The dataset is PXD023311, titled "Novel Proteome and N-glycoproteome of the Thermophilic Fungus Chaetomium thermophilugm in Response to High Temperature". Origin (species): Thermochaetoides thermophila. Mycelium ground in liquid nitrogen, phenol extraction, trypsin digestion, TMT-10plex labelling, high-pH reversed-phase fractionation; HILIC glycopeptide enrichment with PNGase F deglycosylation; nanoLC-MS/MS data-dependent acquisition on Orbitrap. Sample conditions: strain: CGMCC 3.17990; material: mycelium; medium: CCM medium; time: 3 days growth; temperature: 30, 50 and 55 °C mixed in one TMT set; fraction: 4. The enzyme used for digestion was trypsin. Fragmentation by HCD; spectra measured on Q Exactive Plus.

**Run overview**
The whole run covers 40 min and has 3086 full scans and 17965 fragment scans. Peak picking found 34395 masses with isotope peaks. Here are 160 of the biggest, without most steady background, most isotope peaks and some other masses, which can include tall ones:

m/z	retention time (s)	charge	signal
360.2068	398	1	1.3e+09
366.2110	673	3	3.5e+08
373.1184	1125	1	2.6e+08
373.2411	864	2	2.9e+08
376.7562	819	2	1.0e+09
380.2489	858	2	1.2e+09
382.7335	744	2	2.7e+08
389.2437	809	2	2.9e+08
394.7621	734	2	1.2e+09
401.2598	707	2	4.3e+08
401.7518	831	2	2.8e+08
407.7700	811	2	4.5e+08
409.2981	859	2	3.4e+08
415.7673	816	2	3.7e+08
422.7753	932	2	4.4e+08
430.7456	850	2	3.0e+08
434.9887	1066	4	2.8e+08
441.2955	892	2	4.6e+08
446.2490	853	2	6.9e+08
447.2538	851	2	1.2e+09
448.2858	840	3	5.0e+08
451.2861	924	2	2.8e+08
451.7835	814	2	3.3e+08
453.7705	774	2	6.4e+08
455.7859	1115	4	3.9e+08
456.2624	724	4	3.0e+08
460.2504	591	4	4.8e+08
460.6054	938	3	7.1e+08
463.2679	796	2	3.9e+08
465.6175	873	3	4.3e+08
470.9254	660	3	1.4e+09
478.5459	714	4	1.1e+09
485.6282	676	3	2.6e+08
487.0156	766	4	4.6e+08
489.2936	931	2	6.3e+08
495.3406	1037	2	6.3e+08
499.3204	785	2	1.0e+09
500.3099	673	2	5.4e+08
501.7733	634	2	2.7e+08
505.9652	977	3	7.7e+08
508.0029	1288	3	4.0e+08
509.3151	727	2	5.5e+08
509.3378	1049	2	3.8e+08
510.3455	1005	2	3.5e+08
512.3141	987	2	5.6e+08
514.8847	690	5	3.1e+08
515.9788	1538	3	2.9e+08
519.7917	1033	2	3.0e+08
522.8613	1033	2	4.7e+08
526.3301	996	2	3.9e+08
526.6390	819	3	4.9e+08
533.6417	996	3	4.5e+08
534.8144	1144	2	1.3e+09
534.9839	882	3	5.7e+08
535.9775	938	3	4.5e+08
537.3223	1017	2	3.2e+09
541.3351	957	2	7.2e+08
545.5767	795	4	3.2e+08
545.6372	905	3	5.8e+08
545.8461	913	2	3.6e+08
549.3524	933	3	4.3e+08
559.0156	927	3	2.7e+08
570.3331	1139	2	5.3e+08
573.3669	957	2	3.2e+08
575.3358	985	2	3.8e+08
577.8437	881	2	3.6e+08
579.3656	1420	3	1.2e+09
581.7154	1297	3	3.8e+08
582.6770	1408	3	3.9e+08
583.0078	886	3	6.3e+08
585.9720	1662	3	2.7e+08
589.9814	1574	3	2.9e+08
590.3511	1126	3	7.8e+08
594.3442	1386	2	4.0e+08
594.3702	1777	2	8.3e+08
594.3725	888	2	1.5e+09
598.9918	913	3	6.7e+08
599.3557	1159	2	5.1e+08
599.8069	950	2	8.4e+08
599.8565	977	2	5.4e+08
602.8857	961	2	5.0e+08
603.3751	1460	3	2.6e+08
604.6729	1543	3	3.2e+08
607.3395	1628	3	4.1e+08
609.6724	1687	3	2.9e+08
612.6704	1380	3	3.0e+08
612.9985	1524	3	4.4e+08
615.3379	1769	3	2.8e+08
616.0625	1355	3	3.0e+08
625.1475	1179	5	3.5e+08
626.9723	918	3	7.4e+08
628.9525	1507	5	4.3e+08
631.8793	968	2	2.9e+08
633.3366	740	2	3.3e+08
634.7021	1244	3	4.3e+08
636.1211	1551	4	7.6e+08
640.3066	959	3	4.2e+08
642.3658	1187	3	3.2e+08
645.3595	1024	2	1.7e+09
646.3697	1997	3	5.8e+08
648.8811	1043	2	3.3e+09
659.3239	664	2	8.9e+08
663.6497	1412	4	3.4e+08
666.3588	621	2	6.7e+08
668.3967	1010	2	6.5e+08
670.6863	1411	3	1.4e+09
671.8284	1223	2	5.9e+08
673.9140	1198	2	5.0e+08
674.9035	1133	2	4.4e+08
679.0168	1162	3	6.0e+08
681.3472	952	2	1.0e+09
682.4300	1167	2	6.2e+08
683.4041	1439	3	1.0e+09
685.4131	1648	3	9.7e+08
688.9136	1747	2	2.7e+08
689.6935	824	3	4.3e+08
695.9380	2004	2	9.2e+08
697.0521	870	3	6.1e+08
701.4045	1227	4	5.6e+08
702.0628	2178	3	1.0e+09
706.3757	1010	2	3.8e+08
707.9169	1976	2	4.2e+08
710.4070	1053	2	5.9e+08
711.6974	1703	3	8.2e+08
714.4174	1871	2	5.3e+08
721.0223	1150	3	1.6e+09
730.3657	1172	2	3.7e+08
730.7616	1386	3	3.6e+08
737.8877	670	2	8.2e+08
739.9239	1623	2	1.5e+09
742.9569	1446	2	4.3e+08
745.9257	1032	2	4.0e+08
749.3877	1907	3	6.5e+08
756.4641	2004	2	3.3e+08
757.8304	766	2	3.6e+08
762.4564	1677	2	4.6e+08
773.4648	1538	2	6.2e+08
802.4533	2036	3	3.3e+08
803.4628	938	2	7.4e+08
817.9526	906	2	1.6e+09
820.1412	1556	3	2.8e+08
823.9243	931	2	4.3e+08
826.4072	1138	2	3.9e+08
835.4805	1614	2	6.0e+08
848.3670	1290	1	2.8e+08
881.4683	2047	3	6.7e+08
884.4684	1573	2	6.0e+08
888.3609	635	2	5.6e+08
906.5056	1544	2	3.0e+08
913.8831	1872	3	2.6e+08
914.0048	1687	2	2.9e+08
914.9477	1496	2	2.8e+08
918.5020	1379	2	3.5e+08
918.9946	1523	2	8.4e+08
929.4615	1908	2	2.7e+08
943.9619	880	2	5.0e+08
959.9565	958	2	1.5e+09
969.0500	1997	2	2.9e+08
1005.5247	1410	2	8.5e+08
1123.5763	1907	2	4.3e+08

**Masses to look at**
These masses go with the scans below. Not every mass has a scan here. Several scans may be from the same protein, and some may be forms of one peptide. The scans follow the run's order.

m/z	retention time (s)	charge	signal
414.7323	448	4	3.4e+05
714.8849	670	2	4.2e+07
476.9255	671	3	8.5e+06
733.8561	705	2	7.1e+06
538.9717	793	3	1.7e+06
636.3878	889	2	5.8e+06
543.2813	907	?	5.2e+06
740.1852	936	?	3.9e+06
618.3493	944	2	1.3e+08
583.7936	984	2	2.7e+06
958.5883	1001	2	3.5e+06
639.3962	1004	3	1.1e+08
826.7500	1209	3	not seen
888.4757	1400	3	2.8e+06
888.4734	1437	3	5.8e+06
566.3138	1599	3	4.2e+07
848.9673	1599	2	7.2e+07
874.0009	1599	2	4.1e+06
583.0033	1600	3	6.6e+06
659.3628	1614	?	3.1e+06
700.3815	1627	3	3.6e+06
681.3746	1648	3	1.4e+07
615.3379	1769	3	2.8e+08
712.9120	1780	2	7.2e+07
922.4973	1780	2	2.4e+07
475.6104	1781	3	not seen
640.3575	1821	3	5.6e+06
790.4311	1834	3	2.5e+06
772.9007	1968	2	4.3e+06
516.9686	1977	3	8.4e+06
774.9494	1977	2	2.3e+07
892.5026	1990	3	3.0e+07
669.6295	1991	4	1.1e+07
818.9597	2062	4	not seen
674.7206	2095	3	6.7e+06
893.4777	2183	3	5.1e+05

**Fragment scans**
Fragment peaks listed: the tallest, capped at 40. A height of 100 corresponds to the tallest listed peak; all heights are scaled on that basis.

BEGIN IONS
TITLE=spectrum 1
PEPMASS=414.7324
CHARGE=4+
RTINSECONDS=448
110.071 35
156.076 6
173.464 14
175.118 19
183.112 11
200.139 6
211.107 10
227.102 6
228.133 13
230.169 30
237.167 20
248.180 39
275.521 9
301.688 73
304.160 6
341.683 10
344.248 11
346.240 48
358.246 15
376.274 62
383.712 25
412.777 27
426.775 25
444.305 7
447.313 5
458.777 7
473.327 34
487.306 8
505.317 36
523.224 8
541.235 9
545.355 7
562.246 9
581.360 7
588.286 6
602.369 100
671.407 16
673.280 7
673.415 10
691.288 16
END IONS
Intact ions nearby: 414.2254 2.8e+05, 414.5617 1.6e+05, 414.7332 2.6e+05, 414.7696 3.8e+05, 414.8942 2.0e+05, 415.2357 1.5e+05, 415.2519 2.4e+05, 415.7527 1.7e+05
Interpretation: (+229.16)-K(+229.16)QHLEEEER
Match confidence: secure, 99%
Next best: nothing close
Source protein: NADH-ubiquinone oxidoreductase-like protein (CTHT_0009140, G0S086, Chaetomium thermophilum)
Ions assigned:
110.071	H immonium
230.169	cleaved tag
426.775	b3 2+
175.118	y1
691.288	y5
358.246	b2 2+
562.246	y4
673.280	y5-H2O
304.160	y2

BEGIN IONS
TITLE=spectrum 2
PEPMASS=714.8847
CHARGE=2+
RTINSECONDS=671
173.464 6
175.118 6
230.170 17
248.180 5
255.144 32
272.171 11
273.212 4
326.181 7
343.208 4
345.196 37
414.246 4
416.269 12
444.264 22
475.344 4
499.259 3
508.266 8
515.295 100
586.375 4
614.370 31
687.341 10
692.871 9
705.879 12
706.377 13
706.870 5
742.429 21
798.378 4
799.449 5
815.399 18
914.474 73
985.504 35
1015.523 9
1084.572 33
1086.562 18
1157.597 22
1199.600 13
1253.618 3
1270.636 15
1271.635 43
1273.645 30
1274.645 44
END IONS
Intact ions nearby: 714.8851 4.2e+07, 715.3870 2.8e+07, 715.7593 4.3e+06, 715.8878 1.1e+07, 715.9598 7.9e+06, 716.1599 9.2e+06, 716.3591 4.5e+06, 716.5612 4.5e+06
Interpretation: (+229.16)-DVAVQGDTAAPR
Match confidence: secure, 99%
Next best: nothing close
Source protein: Ubiquitin carboxyl-terminal hydrolase (CTHT_0032880, G0S5G5, Chaetomium thermophilum)
Ions assigned:
914.474	b7
345.196	b1
985.504	y10
1084.572	y11
255.144	y2-NH3
614.370	b4
1157.597	b10
444.264	b2
742.429	b5
815.399	y8
1086.562	b9
230.170	cleaved tag
706.377	prec-NH3 2+
705.879	prec-H2O 2+
416.269	a2
272.171	y2
687.341	y7
1015.523	b8
326.181	y3-NH3
175.118	y1
799.449	b6
414.246	y4
586.375	a4
343.208	y3
798.378	y8-NH3

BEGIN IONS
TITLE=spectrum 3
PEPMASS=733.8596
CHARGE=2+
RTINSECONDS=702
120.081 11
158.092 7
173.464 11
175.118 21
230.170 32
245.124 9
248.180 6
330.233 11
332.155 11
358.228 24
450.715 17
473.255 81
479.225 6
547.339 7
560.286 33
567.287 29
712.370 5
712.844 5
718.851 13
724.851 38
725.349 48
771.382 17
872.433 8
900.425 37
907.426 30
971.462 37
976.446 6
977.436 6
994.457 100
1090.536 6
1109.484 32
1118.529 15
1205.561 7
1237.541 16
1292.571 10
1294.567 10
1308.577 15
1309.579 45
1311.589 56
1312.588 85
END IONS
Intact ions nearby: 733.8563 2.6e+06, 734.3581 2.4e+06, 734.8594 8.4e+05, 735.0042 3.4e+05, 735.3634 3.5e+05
Interpretation: (+229.16)-QDSPNEAFSSR
Match confidence: probable, 90%
Next best: nothing close
Source protein: Calcium-transporting ATPase (CTHT_0042900, G0SAN4, Chaetomium thermophilum)
Ions assigned:
994.457	y9
473.255	b2
725.349	prec-NH3 2+
724.851	prec-H2O 2+
971.462	b7
900.425	b6
560.286	b3
1109.484	y10
230.170	cleaved tag
907.426	y8
567.287	y5
358.228	b1
175.118	y1
771.382	b5
1118.529	b8
332.155	y3-NH3
330.233	a1
120.081	F immonium
245.124	y2-NH3
872.433	a6
158.092	y1-NH3
1205.561	b9
976.446	y9-H2O
1090.536	a8
479.225	y4-NH3
977.436	y9-NH3

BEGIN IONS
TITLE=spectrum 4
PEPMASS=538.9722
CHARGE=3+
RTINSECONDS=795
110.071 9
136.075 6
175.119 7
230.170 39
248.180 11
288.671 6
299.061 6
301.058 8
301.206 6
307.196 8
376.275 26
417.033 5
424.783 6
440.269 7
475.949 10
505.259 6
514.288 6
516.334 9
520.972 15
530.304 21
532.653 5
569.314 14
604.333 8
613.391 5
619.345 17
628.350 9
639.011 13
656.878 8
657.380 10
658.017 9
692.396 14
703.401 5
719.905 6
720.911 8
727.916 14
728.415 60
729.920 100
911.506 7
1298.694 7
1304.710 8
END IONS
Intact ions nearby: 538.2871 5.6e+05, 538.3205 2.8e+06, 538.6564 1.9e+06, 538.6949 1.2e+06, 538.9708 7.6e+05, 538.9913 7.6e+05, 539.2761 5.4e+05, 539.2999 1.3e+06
Interpretation: (+229.16)-M(+15.99)QVVAGTIGTVHR at M+1
Match confidence: favoured, 65%
Next best: nothing close
Source protein: Calcium-transporting ATPase (CTHT_0042900, G0SAN4, Chaetomium thermophilum), if the peptide is right
Ions assigned:
230.170	cleaved tag
619.345	y12 2+
569.314	y5
110.071	H immonium
604.333	b3
175.119	y1
911.506	y9
505.259	b2
703.401	b4

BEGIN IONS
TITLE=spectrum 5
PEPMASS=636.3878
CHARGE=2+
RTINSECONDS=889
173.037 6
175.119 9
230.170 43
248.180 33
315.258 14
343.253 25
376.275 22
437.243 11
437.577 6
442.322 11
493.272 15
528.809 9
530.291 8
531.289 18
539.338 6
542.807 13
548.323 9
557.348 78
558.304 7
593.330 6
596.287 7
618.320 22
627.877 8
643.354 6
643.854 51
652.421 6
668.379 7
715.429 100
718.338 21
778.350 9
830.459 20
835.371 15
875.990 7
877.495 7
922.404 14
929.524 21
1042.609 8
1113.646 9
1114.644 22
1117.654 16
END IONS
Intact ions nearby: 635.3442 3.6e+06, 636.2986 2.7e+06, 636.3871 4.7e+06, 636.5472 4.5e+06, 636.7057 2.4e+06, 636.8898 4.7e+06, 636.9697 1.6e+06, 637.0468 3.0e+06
Interpretation: (+229.16)-IVDPNQK(+229.16)
Match confidence: probable, 95%
Next best: nothing close
Source protein: BAH domain-containing protein (CTHT_0057400, G0SCI9, Chaetomium thermophilum)
Ions assigned:
715.429	y4
557.348	b3
230.170	cleaved tag
343.253	b1
376.275	y1
929.524	y6
830.459	y5
315.258	a1
442.322	b2
627.877	prec-NH3 2+
539.338	b3-H2O

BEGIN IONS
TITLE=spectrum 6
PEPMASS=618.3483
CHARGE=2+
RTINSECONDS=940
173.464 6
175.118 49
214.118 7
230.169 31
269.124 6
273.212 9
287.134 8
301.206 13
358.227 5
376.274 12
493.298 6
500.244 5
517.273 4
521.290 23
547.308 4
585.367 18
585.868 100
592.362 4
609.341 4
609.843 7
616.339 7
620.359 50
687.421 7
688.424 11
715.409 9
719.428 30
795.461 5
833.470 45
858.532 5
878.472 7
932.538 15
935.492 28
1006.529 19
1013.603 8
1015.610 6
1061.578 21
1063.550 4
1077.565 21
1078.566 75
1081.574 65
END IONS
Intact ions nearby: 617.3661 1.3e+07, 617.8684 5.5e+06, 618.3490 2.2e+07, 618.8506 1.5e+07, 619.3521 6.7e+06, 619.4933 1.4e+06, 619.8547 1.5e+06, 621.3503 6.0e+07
Interpretation: (+229.16)-AGYVVNVER
Match confidence: secure, 99%
Next best: nothing close
Source protein: Saccharopine dehydrogenase [NAD(+), L-lysine-forming] (CTHT_0060440, G0SF14, Chaetomium thermophilum)
Ions assigned:
620.359	b4
175.118	y1
833.470	b6
230.169	cleaved tag
719.428	b5
935.492	y8
521.290	b3
1061.578	b8
932.538	b7
301.206	b1
273.212	a1
715.409	y6
287.134	y2-NH3
616.339	y5
214.118	int VN
878.472	y7
493.298	a3
500.244	y4-NH3
358.227	b2
517.273	y4
592.362	a4
609.341	prec-H2O 2+

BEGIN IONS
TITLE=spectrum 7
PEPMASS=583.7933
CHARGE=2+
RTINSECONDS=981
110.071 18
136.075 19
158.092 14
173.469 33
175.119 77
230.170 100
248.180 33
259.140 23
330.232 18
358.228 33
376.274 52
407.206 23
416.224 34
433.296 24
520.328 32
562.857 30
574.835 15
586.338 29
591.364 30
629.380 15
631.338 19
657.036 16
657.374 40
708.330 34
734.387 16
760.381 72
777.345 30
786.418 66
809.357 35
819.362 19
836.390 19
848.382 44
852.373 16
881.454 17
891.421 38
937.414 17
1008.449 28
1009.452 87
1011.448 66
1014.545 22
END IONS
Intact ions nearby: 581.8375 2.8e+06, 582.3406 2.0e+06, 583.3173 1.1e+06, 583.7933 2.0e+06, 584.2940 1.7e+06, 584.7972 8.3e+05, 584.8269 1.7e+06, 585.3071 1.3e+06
Interpretation: (+229.16)-QWSEMTR
Match confidence: secure, 99%
Next best: nothing close
Source protein: BAH domain-containing protein (CTHT_0057400, G0SCI9, Chaetomium thermophilum)
Ions assigned:
230.170	cleaved tag
175.119	y1
760.381	b4
891.421	b5
809.357	y6
358.228	b1
259.140	y2-NH3
407.206	y3
631.338	b3
330.232	a1
158.092	y1-NH3

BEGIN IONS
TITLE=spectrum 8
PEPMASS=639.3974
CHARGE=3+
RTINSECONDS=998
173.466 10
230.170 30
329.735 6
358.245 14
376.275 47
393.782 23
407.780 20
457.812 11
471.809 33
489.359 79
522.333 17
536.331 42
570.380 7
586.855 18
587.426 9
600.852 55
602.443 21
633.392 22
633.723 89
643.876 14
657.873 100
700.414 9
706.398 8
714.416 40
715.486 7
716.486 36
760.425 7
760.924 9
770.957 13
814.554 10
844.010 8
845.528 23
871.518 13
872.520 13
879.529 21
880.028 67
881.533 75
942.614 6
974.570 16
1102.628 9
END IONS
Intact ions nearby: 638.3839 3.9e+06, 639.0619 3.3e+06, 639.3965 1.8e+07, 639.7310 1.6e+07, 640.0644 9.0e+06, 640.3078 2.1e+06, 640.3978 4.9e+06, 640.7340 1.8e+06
Interpretation: (+229.16)-K(+229.16)AGVQEENILK(+229.16)
Match confidence: secure, 99%
Next best: nothing close
Source protein: Saccharopine dehydrogenase [NAD(+), L-lysine-forming] (CTHT_0060440, G0SF14, Chaetomium thermophilum)
Ions assigned:
657.873	b8 2+
633.723	prec-NH3 3+
489.359	y2
600.852	b7 2+
376.275	y1
536.331	b6 2+
714.416	b9 2+
716.486	y4
471.809	b5 2+
230.170	cleaved tag
845.528	y5
633.392	prec-H2O 3+
602.443	y3
407.780	b4 2+
974.570	y6
358.245	b3 2+
770.957	b10 2+
814.554	b4
587.426	b1
1102.628	y7
715.486	b3
329.735	b2 2+
942.614	b5

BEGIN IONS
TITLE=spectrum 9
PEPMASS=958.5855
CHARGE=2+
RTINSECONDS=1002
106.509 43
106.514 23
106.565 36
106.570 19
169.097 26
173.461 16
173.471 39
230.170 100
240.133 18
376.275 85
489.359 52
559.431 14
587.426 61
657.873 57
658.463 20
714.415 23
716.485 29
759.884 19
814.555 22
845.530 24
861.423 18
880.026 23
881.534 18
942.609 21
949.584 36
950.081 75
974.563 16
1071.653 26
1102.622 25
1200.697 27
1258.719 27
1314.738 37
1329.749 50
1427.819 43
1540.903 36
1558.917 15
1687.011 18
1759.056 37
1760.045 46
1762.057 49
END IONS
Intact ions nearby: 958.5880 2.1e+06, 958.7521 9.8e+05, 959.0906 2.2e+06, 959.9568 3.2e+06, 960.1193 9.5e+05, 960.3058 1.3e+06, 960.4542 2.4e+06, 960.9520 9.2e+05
Same neutral mass as scan 8, in a different charge state and at about the same time. Recurring here: that scan's b8 2+, b9 2+, y1, y2, y4, y5, y6 and y7.
Interpretation: (+229.16)-K(+229.16)AGVQEENILK(+229.16)
Match confidence: probable, 90%
Next best: nothing close
Source protein: Saccharopine dehydrogenase [NAD(+), L-lysine-forming] (CTHT_0060440, G0SF14, Chaetomium thermophilum)
Ions assigned:
230.170	cleaved tag
376.275	y1
950.081	prec-NH3 2+
587.426	b1
657.873	b8 2+
489.359	y2
1329.749	y10
1427.819	b9
1314.738	b8
1540.903	b10
949.584	prec-H2O 2+
716.485	y4
1200.697	b7
1258.719	y9
1071.653	b6
1102.622	y7
845.530	y5
714.415	b9 2+
814.555	b4
942.609	b5
658.463	b2
974.563	y6
559.431	a1

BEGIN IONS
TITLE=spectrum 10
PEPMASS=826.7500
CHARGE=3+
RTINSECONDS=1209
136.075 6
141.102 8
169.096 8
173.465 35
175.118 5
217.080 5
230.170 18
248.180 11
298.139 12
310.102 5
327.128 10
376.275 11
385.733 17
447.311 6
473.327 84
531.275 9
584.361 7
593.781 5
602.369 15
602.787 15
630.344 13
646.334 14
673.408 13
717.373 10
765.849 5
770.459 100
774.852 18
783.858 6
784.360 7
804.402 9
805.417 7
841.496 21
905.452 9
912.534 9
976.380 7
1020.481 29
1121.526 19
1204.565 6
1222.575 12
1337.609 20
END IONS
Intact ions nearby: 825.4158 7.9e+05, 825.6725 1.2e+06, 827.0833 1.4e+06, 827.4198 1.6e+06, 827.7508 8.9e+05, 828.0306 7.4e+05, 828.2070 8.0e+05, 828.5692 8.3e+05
Interpretation: (+229.16)-WDVSSTDTTDQTAAPAEPK(+229.16)
Match confidence: secure, 99%
Next best: nothing close
Source protein: TOG domain-containing protein (CTHT_0003510, G0RZM7, Chaetomium thermophilum)
Ions assigned:
770.459	y5
473.327	y2
1020.481	b7
841.496	y6
1337.609	b10
1121.526	b8
230.170	cleaved tag
385.733	y5 2+
602.369	y3
673.408	y4
630.344	b3
1222.575	b9
298.139	int PAE
376.275	y1
717.373	b4
905.452	b6
912.534	y7
531.275	b2
804.402	b5
169.096	int AP
141.102	int AP-CO
584.361	y3-H2O
1204.565	b9-H2O
217.080	int TD

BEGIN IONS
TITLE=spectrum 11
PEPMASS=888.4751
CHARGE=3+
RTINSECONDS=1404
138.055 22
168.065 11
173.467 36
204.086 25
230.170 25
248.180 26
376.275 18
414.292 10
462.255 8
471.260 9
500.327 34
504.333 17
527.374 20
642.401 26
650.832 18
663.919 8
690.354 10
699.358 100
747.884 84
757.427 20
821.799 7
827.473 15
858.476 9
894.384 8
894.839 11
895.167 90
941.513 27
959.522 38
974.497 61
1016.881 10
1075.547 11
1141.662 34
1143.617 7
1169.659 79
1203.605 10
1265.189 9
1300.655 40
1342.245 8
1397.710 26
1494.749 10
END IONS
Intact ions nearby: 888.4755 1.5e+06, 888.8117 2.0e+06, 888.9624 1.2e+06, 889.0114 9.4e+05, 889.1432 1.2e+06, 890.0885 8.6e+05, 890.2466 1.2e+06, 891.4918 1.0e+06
Interpretation: (+229.16)-AILN(+0.98)DTTPLPPPGATPEEDQK(+229.16)
Match confidence: secure, 99%
Next best: nothing close
Source protein: Acetyltransferase-like protein (CTHT_0049340, G0SB91, Chaetomium thermophilum)
Ions assigned:
699.358	y11 2+
747.884	y12 2+
1169.659	b9
974.497	y6
1300.655	y10
959.522	b7
1141.662	a9
941.513	b7-H2O
642.401	b4
1397.710	y11
230.170	cleaved tag
757.427	b5
527.374	b3
650.832	y10 2+
376.275	y1
504.333	y2
1075.547	y7
1494.749	y12
690.354	y11-H2O 2+
414.292	b2
1203.605	y9
858.476	b6

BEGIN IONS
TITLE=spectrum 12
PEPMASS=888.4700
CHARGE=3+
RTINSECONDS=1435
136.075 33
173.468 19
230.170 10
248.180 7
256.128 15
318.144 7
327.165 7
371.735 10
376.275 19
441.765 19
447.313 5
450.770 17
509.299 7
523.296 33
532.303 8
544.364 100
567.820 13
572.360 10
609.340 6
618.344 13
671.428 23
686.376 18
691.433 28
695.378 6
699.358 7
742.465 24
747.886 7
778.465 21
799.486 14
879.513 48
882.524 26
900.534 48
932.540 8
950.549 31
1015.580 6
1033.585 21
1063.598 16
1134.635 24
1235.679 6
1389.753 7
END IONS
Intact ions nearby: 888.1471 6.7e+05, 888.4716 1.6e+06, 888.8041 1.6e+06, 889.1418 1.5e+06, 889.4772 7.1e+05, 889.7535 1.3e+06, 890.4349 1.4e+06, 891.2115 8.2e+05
Interpretation: (+229.16)-AILN(+0.98)DTTPLPPPGATPEEDQK(+229.16)
Match confidence: uncertain, 40%
Next best: (+229.16)-EYLM(+15.99)RHPNYNTSLYIFK(+229.16) [outside chance, 15%]; (+229.16)-AILNDTTPLPPPGATPEEDQK(+229.16) at M+1 [outside chance, 5%]
Source protein: Acetyltransferase-like protein (CTHT_0049340, G0SB91, Chaetomium thermophilum), if the peptide is right
Ions assigned, taking the likeliest candidate:
376.275	y1
230.170	cleaved tag
747.886	y12 2+
699.358	y11 2+

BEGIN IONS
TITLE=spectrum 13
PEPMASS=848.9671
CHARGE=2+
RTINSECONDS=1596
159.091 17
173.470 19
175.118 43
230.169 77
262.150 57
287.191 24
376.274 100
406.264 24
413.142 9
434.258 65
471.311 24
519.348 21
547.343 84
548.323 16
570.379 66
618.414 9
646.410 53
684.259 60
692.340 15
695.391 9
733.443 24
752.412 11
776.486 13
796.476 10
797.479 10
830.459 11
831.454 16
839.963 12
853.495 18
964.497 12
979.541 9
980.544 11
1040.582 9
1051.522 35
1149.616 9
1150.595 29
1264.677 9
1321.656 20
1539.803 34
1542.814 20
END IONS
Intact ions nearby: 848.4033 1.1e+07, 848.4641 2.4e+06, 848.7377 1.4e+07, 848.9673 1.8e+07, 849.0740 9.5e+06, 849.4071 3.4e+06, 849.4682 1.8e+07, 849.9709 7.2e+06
Interpretation: (+229.16)-GFIVSDPGFGDK(+229.16)
Match confidence: secure, 99%
Next best: nothing close
Source protein: Dehydrogenase FUB6 (CTHT_0049510, G0SBA4, Chaetomium thermophilum)
Ions assigned:
376.274	y1
547.343	b3
230.169	cleaved tag
434.258	b2
646.410	b4
1051.522	y8
1150.595	y9
287.191	b1
733.443	b5
406.264	a2
519.348	a3
1321.656	b11
548.323	y3
831.454	y6-H2O
964.497	y7
839.963	prec-H2O 2+
830.459	b6-H2O
752.412	y5
1149.616	b9
695.391	y4
618.414	a4

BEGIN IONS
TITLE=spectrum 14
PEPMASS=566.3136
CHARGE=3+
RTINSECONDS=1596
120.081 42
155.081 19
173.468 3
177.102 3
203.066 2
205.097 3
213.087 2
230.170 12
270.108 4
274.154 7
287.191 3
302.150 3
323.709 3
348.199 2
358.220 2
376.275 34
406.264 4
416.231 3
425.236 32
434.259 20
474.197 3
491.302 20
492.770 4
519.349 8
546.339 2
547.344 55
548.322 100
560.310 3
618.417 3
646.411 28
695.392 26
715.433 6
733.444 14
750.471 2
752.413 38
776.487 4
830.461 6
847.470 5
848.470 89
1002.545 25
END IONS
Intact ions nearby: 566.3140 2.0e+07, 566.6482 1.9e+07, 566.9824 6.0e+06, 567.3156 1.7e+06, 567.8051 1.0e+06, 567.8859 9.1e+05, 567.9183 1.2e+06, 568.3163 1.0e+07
Same neutral mass as scan 13, in a different charge state and at about the same time. The peaks in common include scan 13's b2, b3, b4, b5, y1, y3, y4 and y5.
Interpretation: (+229.16)-GFIVSDPGFGDK(+229.16)
Match confidence: secure, 99%
Next best: nothing close
Source protein: Dehydrogenase FUB6 (CTHT_0049510, G0SBA4, Chaetomium thermophilum)
Ions assigned:
548.322	y3
848.470	b6
547.344	b3
120.081	F immonium
752.413	y5
376.275	y1
425.236	y6 2+
646.411	b4
695.392	y4
1002.545	b8
434.259	b2
491.302	y2
155.081	int PG
733.444	b5
230.170	cleaved tag
519.349	a3
830.461	b6-H2O
715.433	b5-H2O
406.264	a2
270.108	int DPG
474.197	int PGFGD
302.150	int PGF
618.417	a4
177.102	int GF-CO
416.231	y6-H2O 2+
560.310	prec-H2O 3+
287.191	b1
205.097	int GF
348.199	y4 2+
213.087	int DP
203.066	int SD

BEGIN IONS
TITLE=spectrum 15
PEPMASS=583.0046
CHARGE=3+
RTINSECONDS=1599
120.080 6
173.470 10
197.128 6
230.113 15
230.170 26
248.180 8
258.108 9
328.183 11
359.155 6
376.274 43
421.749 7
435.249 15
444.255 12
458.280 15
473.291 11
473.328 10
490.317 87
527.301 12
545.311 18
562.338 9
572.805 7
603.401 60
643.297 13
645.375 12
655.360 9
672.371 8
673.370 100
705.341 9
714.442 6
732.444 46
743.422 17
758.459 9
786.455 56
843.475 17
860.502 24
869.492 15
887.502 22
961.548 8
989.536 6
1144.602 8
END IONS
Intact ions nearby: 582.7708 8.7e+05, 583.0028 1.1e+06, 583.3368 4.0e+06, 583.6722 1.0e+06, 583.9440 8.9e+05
Interpretation: (+229.16)-DISQLTQELNK(+229.16)
Match confidence: secure, 99%
Next best: nothing close
Source protein: Actin interacting protein 3 C-terminal domain-containing protein (CTHT_0015710, G0S222, Chaetomium thermophilum)
Ions assigned:
673.370	b4
490.317	y2
603.401	y3
786.455	b5
732.444	y4
376.274	y1
230.170	cleaved tag
860.502	y5
887.502	b6
545.311	b3
843.475	y5-NH3
869.492	b6-H2O
458.280	b2
230.113	int TQ
645.375	a4
527.301	b3-H2O
473.291	y2-NH3
258.108	int QE
758.459	a5
655.360	b4-H2O
1144.602	b8
961.548	y6
421.749	y5-H2O 2+
359.155	int TQE

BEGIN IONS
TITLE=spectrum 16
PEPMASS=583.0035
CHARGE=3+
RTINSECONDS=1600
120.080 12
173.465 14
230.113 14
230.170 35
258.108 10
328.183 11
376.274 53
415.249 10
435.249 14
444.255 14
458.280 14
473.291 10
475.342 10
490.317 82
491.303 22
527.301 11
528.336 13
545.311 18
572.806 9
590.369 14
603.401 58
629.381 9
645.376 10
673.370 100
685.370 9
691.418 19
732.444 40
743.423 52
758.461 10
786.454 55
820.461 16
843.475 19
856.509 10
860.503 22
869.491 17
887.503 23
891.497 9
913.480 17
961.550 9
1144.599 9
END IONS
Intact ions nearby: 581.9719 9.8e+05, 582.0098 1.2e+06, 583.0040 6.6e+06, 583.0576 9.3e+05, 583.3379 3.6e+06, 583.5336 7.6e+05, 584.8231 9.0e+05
Same precursor as scan 15 and at about the same time. The peaks in common include that scan's b6, b8, y1, y2, y3, y4, y5 and y6.
Interpretation: (+229.16)-DISQLTQELNK(+229.16)
Match confidence: secure, 99%
Next best: nothing close
Source protein: Actin interacting protein 3 C-terminal domain-containing protein (CTHT_0015710, G0S222, Chaetomium thermophilum)
Ions assigned:
673.370	b4
490.317	y2
603.401	y3
786.454	b5
376.274	y1
732.444	y4
230.170	cleaved tag
887.503	b6
860.503	y5
843.475	y5-NH3
545.311	b3
869.491	b6-H2O
458.280	b2
230.113	int TQ
527.301	b3-H2O
758.461	a5
258.108	int QE
473.291	y2-NH3
645.376	a4
1144.599	b8
961.550	y6

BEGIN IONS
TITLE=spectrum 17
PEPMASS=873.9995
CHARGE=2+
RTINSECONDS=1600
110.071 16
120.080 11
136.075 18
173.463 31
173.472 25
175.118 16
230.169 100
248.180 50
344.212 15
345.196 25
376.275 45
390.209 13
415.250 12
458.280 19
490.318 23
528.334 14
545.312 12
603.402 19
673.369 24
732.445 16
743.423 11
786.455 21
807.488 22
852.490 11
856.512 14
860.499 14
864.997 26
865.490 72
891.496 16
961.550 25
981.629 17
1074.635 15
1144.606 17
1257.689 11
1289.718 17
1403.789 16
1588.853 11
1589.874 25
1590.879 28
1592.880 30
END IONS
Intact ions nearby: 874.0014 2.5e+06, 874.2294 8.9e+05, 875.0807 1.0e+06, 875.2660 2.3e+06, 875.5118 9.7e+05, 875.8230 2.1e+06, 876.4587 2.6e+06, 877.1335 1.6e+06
The same neutral mass as scan 16, in a different charge state and at about the same time. The peaks in common include scan 16's b5, b8, y1, y2, y3, y4, y5 and y6.
Interpretation: (+229.16)-DISQLTQELNK(+229.16)
Match confidence: secure, 99%
Next best: nothing close
Source protein: Actin interacting protein 3 C-terminal domain-containing protein (CTHT_0015710, G0S222, Chaetomium thermophilum)
Ions assigned:
230.169	cleaved tag
865.490	prec-NH3 2+
376.275	y1
864.997	prec-H2O 2+
961.550	y6
345.196	b1
673.369	b4
490.318	y2
786.455	b5
603.402	y3
458.280	b2
1289.718	y9
1144.606	b8
732.445	y4
1074.635	y7
860.499	y5
545.312	b3
1257.689	b9

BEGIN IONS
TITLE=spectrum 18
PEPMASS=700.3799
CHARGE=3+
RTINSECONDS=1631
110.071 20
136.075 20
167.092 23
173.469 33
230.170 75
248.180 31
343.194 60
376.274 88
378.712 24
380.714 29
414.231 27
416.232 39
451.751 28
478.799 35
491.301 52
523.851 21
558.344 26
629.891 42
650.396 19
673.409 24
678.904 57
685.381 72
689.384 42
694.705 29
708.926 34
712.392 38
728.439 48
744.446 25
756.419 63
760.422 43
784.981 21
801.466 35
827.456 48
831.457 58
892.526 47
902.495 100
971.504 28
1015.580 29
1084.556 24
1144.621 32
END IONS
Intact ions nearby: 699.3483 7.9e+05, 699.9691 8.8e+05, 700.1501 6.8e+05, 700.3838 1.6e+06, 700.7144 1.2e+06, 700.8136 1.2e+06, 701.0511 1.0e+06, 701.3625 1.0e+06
Interpretation: (+229.16)-NTLMAAALEQAAH(+57.02)DK(+229.16)
Match confidence: probable, 90%
Next best: nothing close
Source protein: NADH-ubiquinone oxidoreductase-like protein (CTHT_0009140, G0S086, Chaetomium thermophilum)
Ions assigned:
902.495	b7
376.274	y1
230.170	cleaved tag
685.381	y3
756.419	y4
343.194	y3 2+
831.457	b6
491.301	y2
827.456	y5
760.422	b5
689.384	b4
1144.621	b9
1015.580	b8
694.705	prec-NH3 3+
414.231	y5 2+
558.344	b3
378.712	y4 2+
1084.556	y7
110.071	H immonium

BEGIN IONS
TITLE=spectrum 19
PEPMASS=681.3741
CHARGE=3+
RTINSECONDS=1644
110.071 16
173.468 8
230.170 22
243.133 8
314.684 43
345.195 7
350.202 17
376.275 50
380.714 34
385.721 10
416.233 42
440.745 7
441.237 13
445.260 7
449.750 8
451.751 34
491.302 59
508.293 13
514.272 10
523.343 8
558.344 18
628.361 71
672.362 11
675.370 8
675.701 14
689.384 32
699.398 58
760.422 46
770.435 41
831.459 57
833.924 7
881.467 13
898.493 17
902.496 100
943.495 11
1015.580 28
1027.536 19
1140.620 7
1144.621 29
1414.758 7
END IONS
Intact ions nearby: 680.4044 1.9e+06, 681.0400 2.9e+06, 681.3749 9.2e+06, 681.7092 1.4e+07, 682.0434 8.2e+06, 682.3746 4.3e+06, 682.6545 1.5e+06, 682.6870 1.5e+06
Against scan 18, the neutral mass is about 57.02 Da lighter. Shared peaks include scan 18's b4, b5, b6, b7, b8, b9, y1 and y2. Shifted by that mass, divided by the ion's charge: scan 18's y3 to 628.361, y3 2+ to 314.684, y4 to 699.398, y4 2+ to 350.202, y5 to 770.435.
Interpretation: (+229.16)-NTLMAAALEQAAHDK(+229.16)
Match confidence: secure, 99%
Next best: nothing close
Source protein: NADH-ubiquinone oxidoreductase-like protein (CTHT_0009140, G0S086, Chaetomium thermophilum)
Ions assigned:
902.496	b7
628.361	y3
491.302	y2
699.398	y4
831.459	b6
376.275	y1
760.422	b5
314.684	y3 2+
770.435	y5
689.384	b4
1144.621	b9
1015.580	b8
230.170	cleaved tag
1027.536	y7
558.344	b3
898.493	y6
350.202	y4 2+
110.071	H immonium
675.701	prec-NH3 3+
881.467	y6-NH3
441.237	y6-NH3 2+
672.362	b4-NH3
385.721	y5 2+
514.272	y7 2+
675.370	prec-H2O 3+
449.750	y6 2+
243.133	int LE
445.260	b2
440.745	y6-H2O 2+
833.924	b14 2+
1140.620	y8
1414.758	b12

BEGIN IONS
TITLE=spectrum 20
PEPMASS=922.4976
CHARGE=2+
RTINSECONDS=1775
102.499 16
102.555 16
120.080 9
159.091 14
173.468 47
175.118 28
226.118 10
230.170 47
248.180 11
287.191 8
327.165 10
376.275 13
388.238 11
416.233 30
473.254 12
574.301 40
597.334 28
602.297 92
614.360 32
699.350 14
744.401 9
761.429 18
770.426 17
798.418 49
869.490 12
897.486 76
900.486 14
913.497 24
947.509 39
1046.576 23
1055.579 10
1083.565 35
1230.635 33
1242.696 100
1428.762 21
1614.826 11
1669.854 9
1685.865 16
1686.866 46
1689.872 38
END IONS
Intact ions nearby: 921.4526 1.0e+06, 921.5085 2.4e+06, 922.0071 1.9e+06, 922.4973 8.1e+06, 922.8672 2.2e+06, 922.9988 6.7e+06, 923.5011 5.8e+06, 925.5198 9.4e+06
Interpretation: (+229.16)-GEGEPVVWFPQTIR
Match confidence: secure, 99%
Next best: nothing close
Source protein: Ubiquitin carboxyl-terminal hydrolase (CTHT_0032880, G0S5G5, Chaetomium thermophilum)
Ions assigned:
1242.696	y10
602.297	b4
897.486	b7
798.418	b6
230.170	cleaved tag
574.301	a4
947.509	y7
1083.565	b8
1230.635	b9
614.360	y5
416.233	b2
175.118	y1
597.334	y5-NH3
913.497	prec-H2O 2+
1046.576	y8
1428.762	y12
761.429	y6
770.426	a6
699.350	b5
159.091	W immonium
473.254	b3
869.490	a7
388.238	a2
226.118	int PQ
327.165	int PQT
744.401	y6-NH3
120.080	F immonium
287.191	b1

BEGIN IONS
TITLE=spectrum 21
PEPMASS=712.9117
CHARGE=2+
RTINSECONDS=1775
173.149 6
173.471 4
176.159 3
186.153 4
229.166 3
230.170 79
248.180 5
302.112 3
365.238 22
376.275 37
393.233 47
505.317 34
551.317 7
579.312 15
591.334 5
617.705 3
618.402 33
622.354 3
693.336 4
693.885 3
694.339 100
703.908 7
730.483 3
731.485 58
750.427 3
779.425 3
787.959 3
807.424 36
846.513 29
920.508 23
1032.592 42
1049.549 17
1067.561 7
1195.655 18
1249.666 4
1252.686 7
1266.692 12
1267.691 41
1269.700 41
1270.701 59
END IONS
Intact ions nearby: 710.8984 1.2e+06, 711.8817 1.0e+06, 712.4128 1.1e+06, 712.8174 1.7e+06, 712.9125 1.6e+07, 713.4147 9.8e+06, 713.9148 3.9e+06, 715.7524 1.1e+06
Interpretation: (+229.16)-YWDIIEK(+229.16)
Match confidence: secure, 99%
Next best: nothing close
Source protein: Acetyl-coenzyme A synthetase (CTHT_0004420, G0RZW2, Chaetomium thermophilum)
Ions assigned:
694.339	b3
230.170	cleaved tag
731.485	y4
393.233	b1
1032.592	y6
376.275	y1
807.424	b4
505.317	y2
618.402	y3
846.513	y5
920.508	b5
365.238	a1
1049.549	b6
579.312	b2
703.908	prec-H2O 2+
551.317	a2
779.425	a4
302.112	int WD

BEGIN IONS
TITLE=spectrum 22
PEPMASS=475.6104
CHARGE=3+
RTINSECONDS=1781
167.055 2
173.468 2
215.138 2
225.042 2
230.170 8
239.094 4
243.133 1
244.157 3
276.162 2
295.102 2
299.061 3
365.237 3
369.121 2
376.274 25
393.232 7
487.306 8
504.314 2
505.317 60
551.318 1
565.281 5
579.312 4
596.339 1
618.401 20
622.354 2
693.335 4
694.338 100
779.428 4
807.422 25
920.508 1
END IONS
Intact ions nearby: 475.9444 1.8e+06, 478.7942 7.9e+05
Same neutral mass as scan 21, at another charge and at about the same time. Recurring here: that scan's b1, b2, b3, b4, b5, y1, y2 and y3.
Interpretation: (+229.16)-YWDIIEK(+229.16)
Match confidence: secure, 99%
Next best: nothing close
Source protein: Acetyl-coenzyme A synthetase (CTHT_0004420, G0RZW2, Chaetomium thermophilum)
Ions assigned:
694.338	b3
505.317	y2
376.274	y1
807.422	b4
618.401	y3
487.306	y2-H2O
230.170	cleaved tag
393.232	b1
579.312	b2
779.428	a4
365.237	a1
244.157	y2-H2O 2+
215.138	int IE-CO
920.508	b5
243.133	int IE
551.318	a2

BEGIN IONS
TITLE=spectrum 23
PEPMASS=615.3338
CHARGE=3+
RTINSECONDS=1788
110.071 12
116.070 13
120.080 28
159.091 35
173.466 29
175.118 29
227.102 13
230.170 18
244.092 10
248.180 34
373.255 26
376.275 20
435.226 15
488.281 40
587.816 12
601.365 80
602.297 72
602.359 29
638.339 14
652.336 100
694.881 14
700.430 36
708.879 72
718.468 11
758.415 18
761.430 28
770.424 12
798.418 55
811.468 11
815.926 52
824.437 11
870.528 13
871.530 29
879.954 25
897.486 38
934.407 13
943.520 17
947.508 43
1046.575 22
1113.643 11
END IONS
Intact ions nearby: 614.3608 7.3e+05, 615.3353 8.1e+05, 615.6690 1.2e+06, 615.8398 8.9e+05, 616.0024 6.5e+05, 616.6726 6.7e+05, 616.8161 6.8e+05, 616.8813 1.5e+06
Same neutral mass as scan 20, in a different charge state and at about the same time. Shared peaks include scan 20's b4, b6, b7, y1, y6, y7 and y8.
Interpretation: (+229.16)-GEGEPVVWFPQTIR
Match confidence: probable, 90%
Next best: nothing close
Source protein: Ubiquitin carboxyl-terminal hydrolase (CTHT_0032880, G0S5G5, Chaetomium thermophilum)
Ions assigned:
602.297	b4
798.418	b6
947.508	y7
897.486	b7
159.091	W immonium
175.118	y1
761.430	y6
120.080	F immonium
1046.575	y8
230.170	cleaved tag
770.424	a6

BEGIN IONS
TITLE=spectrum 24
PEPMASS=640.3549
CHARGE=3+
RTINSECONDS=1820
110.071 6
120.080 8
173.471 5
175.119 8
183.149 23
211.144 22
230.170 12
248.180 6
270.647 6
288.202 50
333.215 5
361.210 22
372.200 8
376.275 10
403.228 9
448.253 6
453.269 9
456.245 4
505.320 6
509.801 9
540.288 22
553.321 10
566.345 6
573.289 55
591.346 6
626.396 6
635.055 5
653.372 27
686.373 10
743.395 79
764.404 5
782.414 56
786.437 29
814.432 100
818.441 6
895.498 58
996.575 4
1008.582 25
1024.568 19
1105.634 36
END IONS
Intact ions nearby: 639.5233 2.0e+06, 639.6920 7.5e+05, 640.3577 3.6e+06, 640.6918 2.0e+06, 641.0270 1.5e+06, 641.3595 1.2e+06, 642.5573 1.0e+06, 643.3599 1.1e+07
Interpretation: (+229.16)-MPDIGAPLIEIHDLR
Match confidence: secure, 99%
Next best: nothing close
Source protein: BAH domain-containing protein (CTHT_0057400, G0SCI9, Chaetomium thermophilum)
Ions assigned:
814.432	b6
743.395	b5
895.498	y7
782.414	y6
573.289	b3
288.202	y2
1105.634	y9
786.437	a6
653.372	y5
1008.582	y8
183.149	int PL-CO
361.210	b1
211.144	int PL
540.288	y4
1024.568	b8
230.170	cleaved tag
553.321	y9 2+
686.373	b4
403.228	y3
453.269	int PLIE
175.119	y1
270.647	y4 2+
110.071	H immonium
448.253	y7 2+
333.215	a1
764.404	y6-H2O
996.575	a8

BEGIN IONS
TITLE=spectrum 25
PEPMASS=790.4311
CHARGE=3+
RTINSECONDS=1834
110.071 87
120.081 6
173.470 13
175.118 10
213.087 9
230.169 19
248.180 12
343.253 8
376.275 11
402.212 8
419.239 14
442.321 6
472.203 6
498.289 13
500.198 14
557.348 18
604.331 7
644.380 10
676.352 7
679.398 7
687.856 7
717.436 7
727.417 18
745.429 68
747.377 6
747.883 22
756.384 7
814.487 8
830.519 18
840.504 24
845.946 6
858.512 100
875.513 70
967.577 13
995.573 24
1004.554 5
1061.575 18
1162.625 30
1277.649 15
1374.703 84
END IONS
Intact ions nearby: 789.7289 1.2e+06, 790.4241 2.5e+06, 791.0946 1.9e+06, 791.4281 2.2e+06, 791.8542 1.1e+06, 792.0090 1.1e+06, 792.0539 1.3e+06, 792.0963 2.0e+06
Interpretation: (+229.16)-IVDSTLHPDTGEPVFLPFR
Match confidence: probable, 90%
Next best: nothing close
Source protein: Sidoreflexin (CTHT_0022300, G0S425, Chaetomium thermophilum)
Ions assigned:
858.512	b6
110.071	H immonium
1374.703	y12
875.513	y7
745.429	b5
1162.625	y10
995.573	b7
840.504	b6-H2O
747.883	b12 2+
230.169	cleaved tag
557.348	b3
727.417	b5-H2O
1061.575	y9
830.519	a6
1277.649	y11
500.198	int PDTGE
419.239	y3
498.289	b7 2+
967.577	a7
175.118	y1
644.380	b4
213.087	int PD
343.253	b1
402.212	y3-NH3
604.331	b9 2+
717.436	a5
679.398	y5
756.384	y13 2+
687.856	y12 2+
120.081	F immonium
747.377	y13-H2O 2+
845.946	b14 2+
442.321	b2
1004.554	y8

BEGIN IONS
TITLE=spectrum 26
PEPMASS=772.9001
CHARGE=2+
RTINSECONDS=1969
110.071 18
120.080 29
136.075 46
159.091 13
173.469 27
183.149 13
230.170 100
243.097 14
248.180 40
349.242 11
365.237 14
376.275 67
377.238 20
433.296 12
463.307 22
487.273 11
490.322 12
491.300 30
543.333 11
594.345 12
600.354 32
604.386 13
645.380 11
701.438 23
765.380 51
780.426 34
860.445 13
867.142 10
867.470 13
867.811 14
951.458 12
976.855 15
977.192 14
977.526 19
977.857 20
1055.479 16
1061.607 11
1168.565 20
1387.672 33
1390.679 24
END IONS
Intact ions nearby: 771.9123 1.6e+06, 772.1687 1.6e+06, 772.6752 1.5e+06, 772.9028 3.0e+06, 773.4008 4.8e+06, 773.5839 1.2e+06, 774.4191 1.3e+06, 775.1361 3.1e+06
Interpretation: (+229.16)-FLC(+57.02)DWMSK(+229.16)
Match confidence: secure, 99%
Next best: nothing close
Source protein: Copper transport protein (CTHT_0003850, G0RZR0, Chaetomium thermophilum)
Ions assigned:
230.170	cleaved tag
376.275	y1
765.380	b4
780.426	y4
120.080	F immonium
463.307	y2
377.238	b1
1168.565	y7
1055.479	y6
159.091	W immonium
490.322	b2
594.345	y3
951.458	b5
349.242	a1

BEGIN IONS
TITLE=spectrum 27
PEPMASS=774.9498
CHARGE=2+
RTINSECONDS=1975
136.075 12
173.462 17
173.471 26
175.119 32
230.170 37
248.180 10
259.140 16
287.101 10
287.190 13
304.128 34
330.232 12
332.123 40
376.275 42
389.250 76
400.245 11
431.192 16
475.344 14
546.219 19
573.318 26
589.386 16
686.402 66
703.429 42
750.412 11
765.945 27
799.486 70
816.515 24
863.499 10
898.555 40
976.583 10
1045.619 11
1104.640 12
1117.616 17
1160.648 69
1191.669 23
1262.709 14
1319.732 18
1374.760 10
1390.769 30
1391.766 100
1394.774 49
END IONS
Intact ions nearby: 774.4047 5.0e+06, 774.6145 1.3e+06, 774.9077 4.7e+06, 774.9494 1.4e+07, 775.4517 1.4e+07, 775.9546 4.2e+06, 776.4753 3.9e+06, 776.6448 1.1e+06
Interpretation: (+229.16)-GASGALLVFDLTR
Match confidence: secure, 99%
Next best: nothing close
Source protein: GTP-binding protein (CTHT_0008620, G0S038, Chaetomium thermophilum)
Ions assigned:
389.250	y3
799.486	b7
1160.648	b10
686.402	b6
898.555	b8
230.170	cleaved tag
175.119	y1
765.945	prec-H2O 2+
573.318	b5
1191.669	y11
259.140	y2-NH3
1262.709	y12
287.190	b1
330.232	a2
1104.640	y10
1045.619	b9
750.412	y6
863.499	y7
976.583	y8

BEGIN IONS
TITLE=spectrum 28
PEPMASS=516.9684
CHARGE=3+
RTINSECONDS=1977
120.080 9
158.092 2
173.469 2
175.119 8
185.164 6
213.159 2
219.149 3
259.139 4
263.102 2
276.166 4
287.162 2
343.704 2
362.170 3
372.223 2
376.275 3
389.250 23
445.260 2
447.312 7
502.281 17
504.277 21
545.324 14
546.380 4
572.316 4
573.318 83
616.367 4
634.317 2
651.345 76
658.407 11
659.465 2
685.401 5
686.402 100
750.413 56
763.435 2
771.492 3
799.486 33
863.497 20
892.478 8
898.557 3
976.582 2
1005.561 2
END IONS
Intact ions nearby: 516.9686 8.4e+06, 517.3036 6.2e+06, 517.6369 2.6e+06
The same neutral mass as scan 27, at another charge and at about the same time. Shared peaks include that scan's b6, b7, b8, y1, y3, y6, y7 and y8.
Interpretation: (+229.16)-GASGALLVFDLTR
Match confidence: secure, 99%
Next best: nothing close
Source protein: GTP-binding protein (CTHT_0008620, G0S038, Chaetomium thermophilum)
Ions assigned:
686.402	b6
573.318	b5
651.345	y5
750.413	y6
799.486	b7
389.250	y3
504.277	y4
863.497	y7
502.281	b4
545.324	a5
658.407	a6
120.080	F immonium
175.119	y1
185.164	int LV-CO
259.139	y2-NH3
276.166	y2
362.170	int VFD
898.557	b8
771.492	a7
634.317	y5-NH3
372.223	y3-NH3
213.159	int LV
263.102	int FD
445.260	b3
976.582	y8
158.092	y1-NH3

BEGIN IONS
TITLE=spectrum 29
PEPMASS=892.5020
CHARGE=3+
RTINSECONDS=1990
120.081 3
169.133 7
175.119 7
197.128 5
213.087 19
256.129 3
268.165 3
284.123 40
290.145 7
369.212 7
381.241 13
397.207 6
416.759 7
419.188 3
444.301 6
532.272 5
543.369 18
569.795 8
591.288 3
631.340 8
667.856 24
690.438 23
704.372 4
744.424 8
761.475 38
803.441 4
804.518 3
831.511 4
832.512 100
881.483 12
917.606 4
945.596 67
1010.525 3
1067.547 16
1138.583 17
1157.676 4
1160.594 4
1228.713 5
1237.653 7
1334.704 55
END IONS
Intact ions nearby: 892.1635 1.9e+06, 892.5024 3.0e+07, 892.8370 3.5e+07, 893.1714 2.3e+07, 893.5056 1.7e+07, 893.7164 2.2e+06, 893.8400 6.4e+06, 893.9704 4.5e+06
Interpretation: (+229.16)-TLVFAAIPDALPVAGEHLVIEDR
Match confidence: secure, 99%
Next best: nothing close
Source protein: Dehydrogenase FUB6 (CTHT_0049510, G0SBA4, Chaetomium thermophilum)
Ions assigned:
832.512	b6
945.596	b7
1334.704	y12
284.123	int PDA
761.475	b5
667.856	y12 2+
690.438	b4
213.087	int PD
543.369	b3
1138.583	y10
1067.547	y9
881.483	y7
569.795	y10 2+
744.424	y6
631.340	y5
175.119	y1
169.133	int PV-CO
1237.653	y11
290.145	y2
397.207	int AIPD
444.301	b2
197.128	int PV
532.272	y4
1228.713	b10
917.606	a7
1157.676	b9
1010.525	y8
268.165	int PVA
591.288	int PVAGEH
120.081	F immonium
804.518	a6
419.188	y3

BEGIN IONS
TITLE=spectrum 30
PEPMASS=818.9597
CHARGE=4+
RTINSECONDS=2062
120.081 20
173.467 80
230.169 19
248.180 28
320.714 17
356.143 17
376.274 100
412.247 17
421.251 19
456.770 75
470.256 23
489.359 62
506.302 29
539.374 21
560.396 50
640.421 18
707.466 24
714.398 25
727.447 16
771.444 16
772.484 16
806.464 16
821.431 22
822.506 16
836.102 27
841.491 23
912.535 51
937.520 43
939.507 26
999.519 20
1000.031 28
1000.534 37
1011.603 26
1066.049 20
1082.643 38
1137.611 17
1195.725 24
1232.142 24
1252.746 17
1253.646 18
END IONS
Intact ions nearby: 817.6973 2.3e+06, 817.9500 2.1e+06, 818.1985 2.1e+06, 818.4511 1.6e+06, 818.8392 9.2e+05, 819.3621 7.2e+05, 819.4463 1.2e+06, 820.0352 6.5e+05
Interpretation: (+229.16)-IPVTSNAVALGPEEVLASGTSIDDFAIK(+229.16)
Match confidence: probable, 90%
Next best: nothing close
Source protein: Uncharacterized protein (CTHT_0016070, G0S258, Chaetomium thermophilum)
Ions assigned:
376.274	y1
489.359	y2
912.535	b7
560.396	y3
937.520	y6
1082.643	b9
1011.603	b8
1195.725	b10
707.466	y4
841.491	b6
539.374	b3
120.081	F immonium
230.169	cleaved tag
640.421	b4
1252.746	b11
356.143	int PEE
727.447	b5

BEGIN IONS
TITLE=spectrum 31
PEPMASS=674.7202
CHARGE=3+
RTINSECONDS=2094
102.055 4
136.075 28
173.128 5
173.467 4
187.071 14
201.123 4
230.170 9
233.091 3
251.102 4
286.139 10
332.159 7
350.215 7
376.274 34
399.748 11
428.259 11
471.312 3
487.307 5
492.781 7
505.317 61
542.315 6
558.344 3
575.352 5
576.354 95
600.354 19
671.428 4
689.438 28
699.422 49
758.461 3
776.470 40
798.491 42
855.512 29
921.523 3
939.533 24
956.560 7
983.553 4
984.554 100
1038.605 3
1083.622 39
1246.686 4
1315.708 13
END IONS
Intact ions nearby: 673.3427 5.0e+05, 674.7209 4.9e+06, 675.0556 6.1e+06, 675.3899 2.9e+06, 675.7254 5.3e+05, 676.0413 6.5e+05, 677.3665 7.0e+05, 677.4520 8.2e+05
Interpretation: (+229.16)-LQEVVGEVYSLAEK(+229.16)
Match confidence: secure, 99%
Next best: nothing close
Source protein: Vacuolar protein sorting-associated protein 51 homolog (CTHT_0016930, G0S2E3, Chaetomium thermophilum)
Ions assigned:
984.554	b7
576.354	y3
505.317	y2
699.422	b4
798.491	b5
776.470	y5
1083.622	b8
376.274	y1
855.512	b6
136.075	Y immonium
689.438	y4
939.533	y6
600.354	b3
187.071	int GE
1315.708	b10-H2O
286.139	int VGE
230.170	cleaved tag
956.560	a7
173.128	int SL-CO
487.307	y2-H2O
102.055	E immonium
251.102	int YS
201.123	int SL
671.428	y4-H2O
1246.686	b9
233.091	int YS-H2O
471.312	b2
558.344	y3-H2O
758.461	y5-H2O
921.523	y6-H2O
1038.605	y7

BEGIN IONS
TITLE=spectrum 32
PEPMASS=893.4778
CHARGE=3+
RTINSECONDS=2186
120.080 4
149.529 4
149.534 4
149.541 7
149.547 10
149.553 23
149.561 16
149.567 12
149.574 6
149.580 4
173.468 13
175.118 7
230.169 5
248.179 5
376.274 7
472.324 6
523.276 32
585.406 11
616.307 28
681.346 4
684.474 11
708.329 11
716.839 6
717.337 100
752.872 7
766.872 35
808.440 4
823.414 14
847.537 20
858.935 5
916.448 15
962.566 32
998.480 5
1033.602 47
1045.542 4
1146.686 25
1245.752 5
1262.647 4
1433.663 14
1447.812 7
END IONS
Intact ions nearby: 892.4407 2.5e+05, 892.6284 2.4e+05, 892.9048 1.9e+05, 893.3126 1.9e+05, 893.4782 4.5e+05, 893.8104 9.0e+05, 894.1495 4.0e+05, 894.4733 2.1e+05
Interpretation: (+229.16)-RLENTSDADSDVLADYVLALLR
Match confidence: secure, 99%
Next best: nothing close
Source protein: RNA recognition motif-containing protein (CTHT_0033710, G0S5V0, Chaetomium thermophilum)
Ions assigned:
717.337	b11 2+
1033.602	y9
766.872	b12 2+
962.566	y8
523.276	b7 2+
616.307	b9 2+
1146.686	y10
847.537	y7
916.448	b15 2+
823.414	b13 2+
1433.663	b11
585.406	y5
708.329	b11-H2O 2+
684.474	y6
1447.812	y13
175.118	y1
472.324	y4
1245.752	y11
230.169	cleaved tag
858.935	b14 2+
808.440	y15-H2O 2+
1045.542	b7

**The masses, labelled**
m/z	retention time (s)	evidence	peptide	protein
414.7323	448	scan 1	(+229.16)-K(+229.16)QHLEEEER	NADH-ubiquinone oxidoreductase-like protein (G0S086)
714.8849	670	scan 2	(+229.16)-DVAVQGDTAAPR	Ubiquitin carboxyl-terminal hydrolase (G0S5G5)
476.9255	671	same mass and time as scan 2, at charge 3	(+229.16)-DVAVQGDTAAPR	Ubiquitin carboxyl-terminal hydrolase (G0S5G5)
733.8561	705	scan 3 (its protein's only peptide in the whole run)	(+229.16)-QDSPNEAFSSR	Calcium-transporting ATPase (G0SAN4) (rests on one peptide)
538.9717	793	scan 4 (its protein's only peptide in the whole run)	(+229.16)-M(+15.99)QVVAGTIGTVHR at M+1 (uncertain)	Calcium-transporting ATPase (G0SAN4), if the peptide is right (rests on one peptide)
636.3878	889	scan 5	(+229.16)-IVDPNQK(+229.16)	BAH domain-containing protein (G0SCI9)
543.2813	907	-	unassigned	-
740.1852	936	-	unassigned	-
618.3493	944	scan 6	(+229.16)-AGYVVNVER	Saccharopine dehydrogenase [NAD(+), L-lysine-forming] (G0SF14)
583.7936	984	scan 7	(+229.16)-QWSEMTR	BAH domain-containing protein (G0SCI9)
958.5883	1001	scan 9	(+229.16)-K(+229.16)AGVQEENILK(+229.16)	Saccharopine dehydrogenase [NAD(+), L-lysine-forming] (G0SF14)
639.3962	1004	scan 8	(+229.16)-K(+229.16)AGVQEENILK(+229.16)	Saccharopine dehydrogenase [NAD(+), L-lysine-forming] (G0SF14)
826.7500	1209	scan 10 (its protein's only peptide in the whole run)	(+229.16)-WDVSSTDTTDQTAAPAEPK(+229.16)	TOG domain-containing protein (G0RZM7) (rests on one peptide)
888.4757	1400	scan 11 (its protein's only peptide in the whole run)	(+229.16)-AILN(+0.98)DTTPLPPPGATPEEDQK(+229.16)	Acetyltransferase-like protein (G0SB91) (rests on one peptide)
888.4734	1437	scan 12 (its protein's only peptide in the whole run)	(+229.16)-AILN(+0.98)DTTPLPPPGATPEEDQK(+229.16) (only a guess)	Acetyltransferase-like protein (G0SB91), if the peptide is right (rests on one peptide)
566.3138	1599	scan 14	(+229.16)-GFIVSDPGFGDK(+229.16)	Dehydrogenase FUB6 (G0SBA4)
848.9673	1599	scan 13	(+229.16)-GFIVSDPGFGDK(+229.16)	Dehydrogenase FUB6 (G0SBA4)
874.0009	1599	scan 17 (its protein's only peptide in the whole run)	(+229.16)-DISQLTQELNK(+229.16)	Actin interacting protein 3 C-terminal domain-containing protein (G0S222) (rests on one peptide)
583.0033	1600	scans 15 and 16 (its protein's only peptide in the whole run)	(+229.16)-DISQLTQELNK(+229.16)	Actin interacting protein 3 C-terminal domain-containing protein (G0S222) (rests on one peptide)
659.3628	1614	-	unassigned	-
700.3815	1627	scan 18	(+229.16)-NTLMAAALEQAAH(+57.02)DK(+229.16)	NADH-ubiquinone oxidoreductase-like protein (G0S086)
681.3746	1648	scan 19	(+229.16)-NTLMAAALEQAAHDK(+229.16)	NADH-ubiquinone oxidoreductase-like protein (G0S086)
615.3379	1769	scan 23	(+229.16)-GEGEPVVWFPQTIR	Ubiquitin carboxyl-terminal hydrolase (G0S5G5)
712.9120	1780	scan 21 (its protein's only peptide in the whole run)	(+229.16)-YWDIIEK(+229.16)	Acetyl-coenzyme A synthetase (G0RZW2) (rests on one peptide)
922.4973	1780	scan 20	(+229.16)-GEGEPVVWFPQTIR	Ubiquitin carboxyl-terminal hydrolase (G0S5G5)
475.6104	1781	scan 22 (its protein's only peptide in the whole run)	(+229.16)-YWDIIEK(+229.16)	Acetyl-coenzyme A synthetase (G0RZW2) (rests on one peptide)
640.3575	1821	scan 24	(+229.16)-MPDIGAPLIEIHDLR	BAH domain-containing protein (G0SCI9)
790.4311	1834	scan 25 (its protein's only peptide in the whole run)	(+229.16)-IVDSTLHPDTGEPVFLPFR	Sidoreflexin (G0S425) (rests on one peptide)
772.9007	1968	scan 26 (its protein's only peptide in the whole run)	(+229.16)-FLC(+57.02)DWMSK(+229.16)	Copper transport protein (G0RZR0) (rests on one peptide)
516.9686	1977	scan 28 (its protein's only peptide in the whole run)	(+229.16)-GASGALLVFDLTR	GTP-binding protein (G0S038) (rests on one peptide)
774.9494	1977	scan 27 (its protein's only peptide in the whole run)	(+229.16)-GASGALLVFDLTR	GTP-binding protein (G0S038) (rests on one peptide)
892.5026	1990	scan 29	(+229.16)-TLVFAAIPDALPVAGEHLVIEDR	Dehydrogenase FUB6 (G0SBA4)
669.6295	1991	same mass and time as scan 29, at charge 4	(+229.16)-TLVFAAIPDALPVAGEHLVIEDR	Dehydrogenase FUB6 (G0SBA4)
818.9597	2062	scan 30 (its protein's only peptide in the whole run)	(+229.16)-IPVTSNAVALGPEEVLASGTSIDDFAIK(+229.16)	Uncharacterized protein (G0S258) (rests on one peptide)
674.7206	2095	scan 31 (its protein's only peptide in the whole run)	(+229.16)-LQEVVGEVYSLAEK(+229.16)	Vacuolar protein sorting-associated protein 51 homolog (G0S2E3) (rests on one peptide)
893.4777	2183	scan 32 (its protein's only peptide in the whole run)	(+229.16)-RLENTSDADSDVLADYVLALLR	RNA recognition motif-containing protein (G0S5V0) (rests on one peptide)

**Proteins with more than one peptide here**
- Scans 1, 18 and 19: 2 peptides of NADH-ubiquinone oxidoreductase-like protein (CTHT_0009140, G0S086, Chaetomium thermophilum). These scans cover residues 64-78 and 123-131 of its 147 residues.
- Scans 2, 20 and 23: 2 peptides of Ubiquitin carboxyl-terminal hydrolase (CTHT_0032880, G0S5G5, Chaetomium thermophilum). These scans cover residues 93-106 and 164-175 of its 250 residues.
- Scans 5, 7 and 24: 3 peptides of BAH domain-containing protein (CTHT_0057400, G0SCI9, Chaetomium thermophilum). These scans cover residues 26-32, 82-88 and 435-449 of its 645 residues.
- Scans 6, 8 and 9: 2 peptides of Saccharopine dehydrogenase [NAD(+), L-lysine-forming] (CTHT_0060440, G0SF14, Chaetomium thermophilum). These scans cover residues 32-40 and 213-223 of its 392 residues.
- Scans 13, 14 and 29: 2 peptides of Dehydrogenase FUB6 (CTHT_0049510, G0SBA4, Chaetomium thermophilum). These scans cover residues 8-30 and 293-304 of its 359 residues.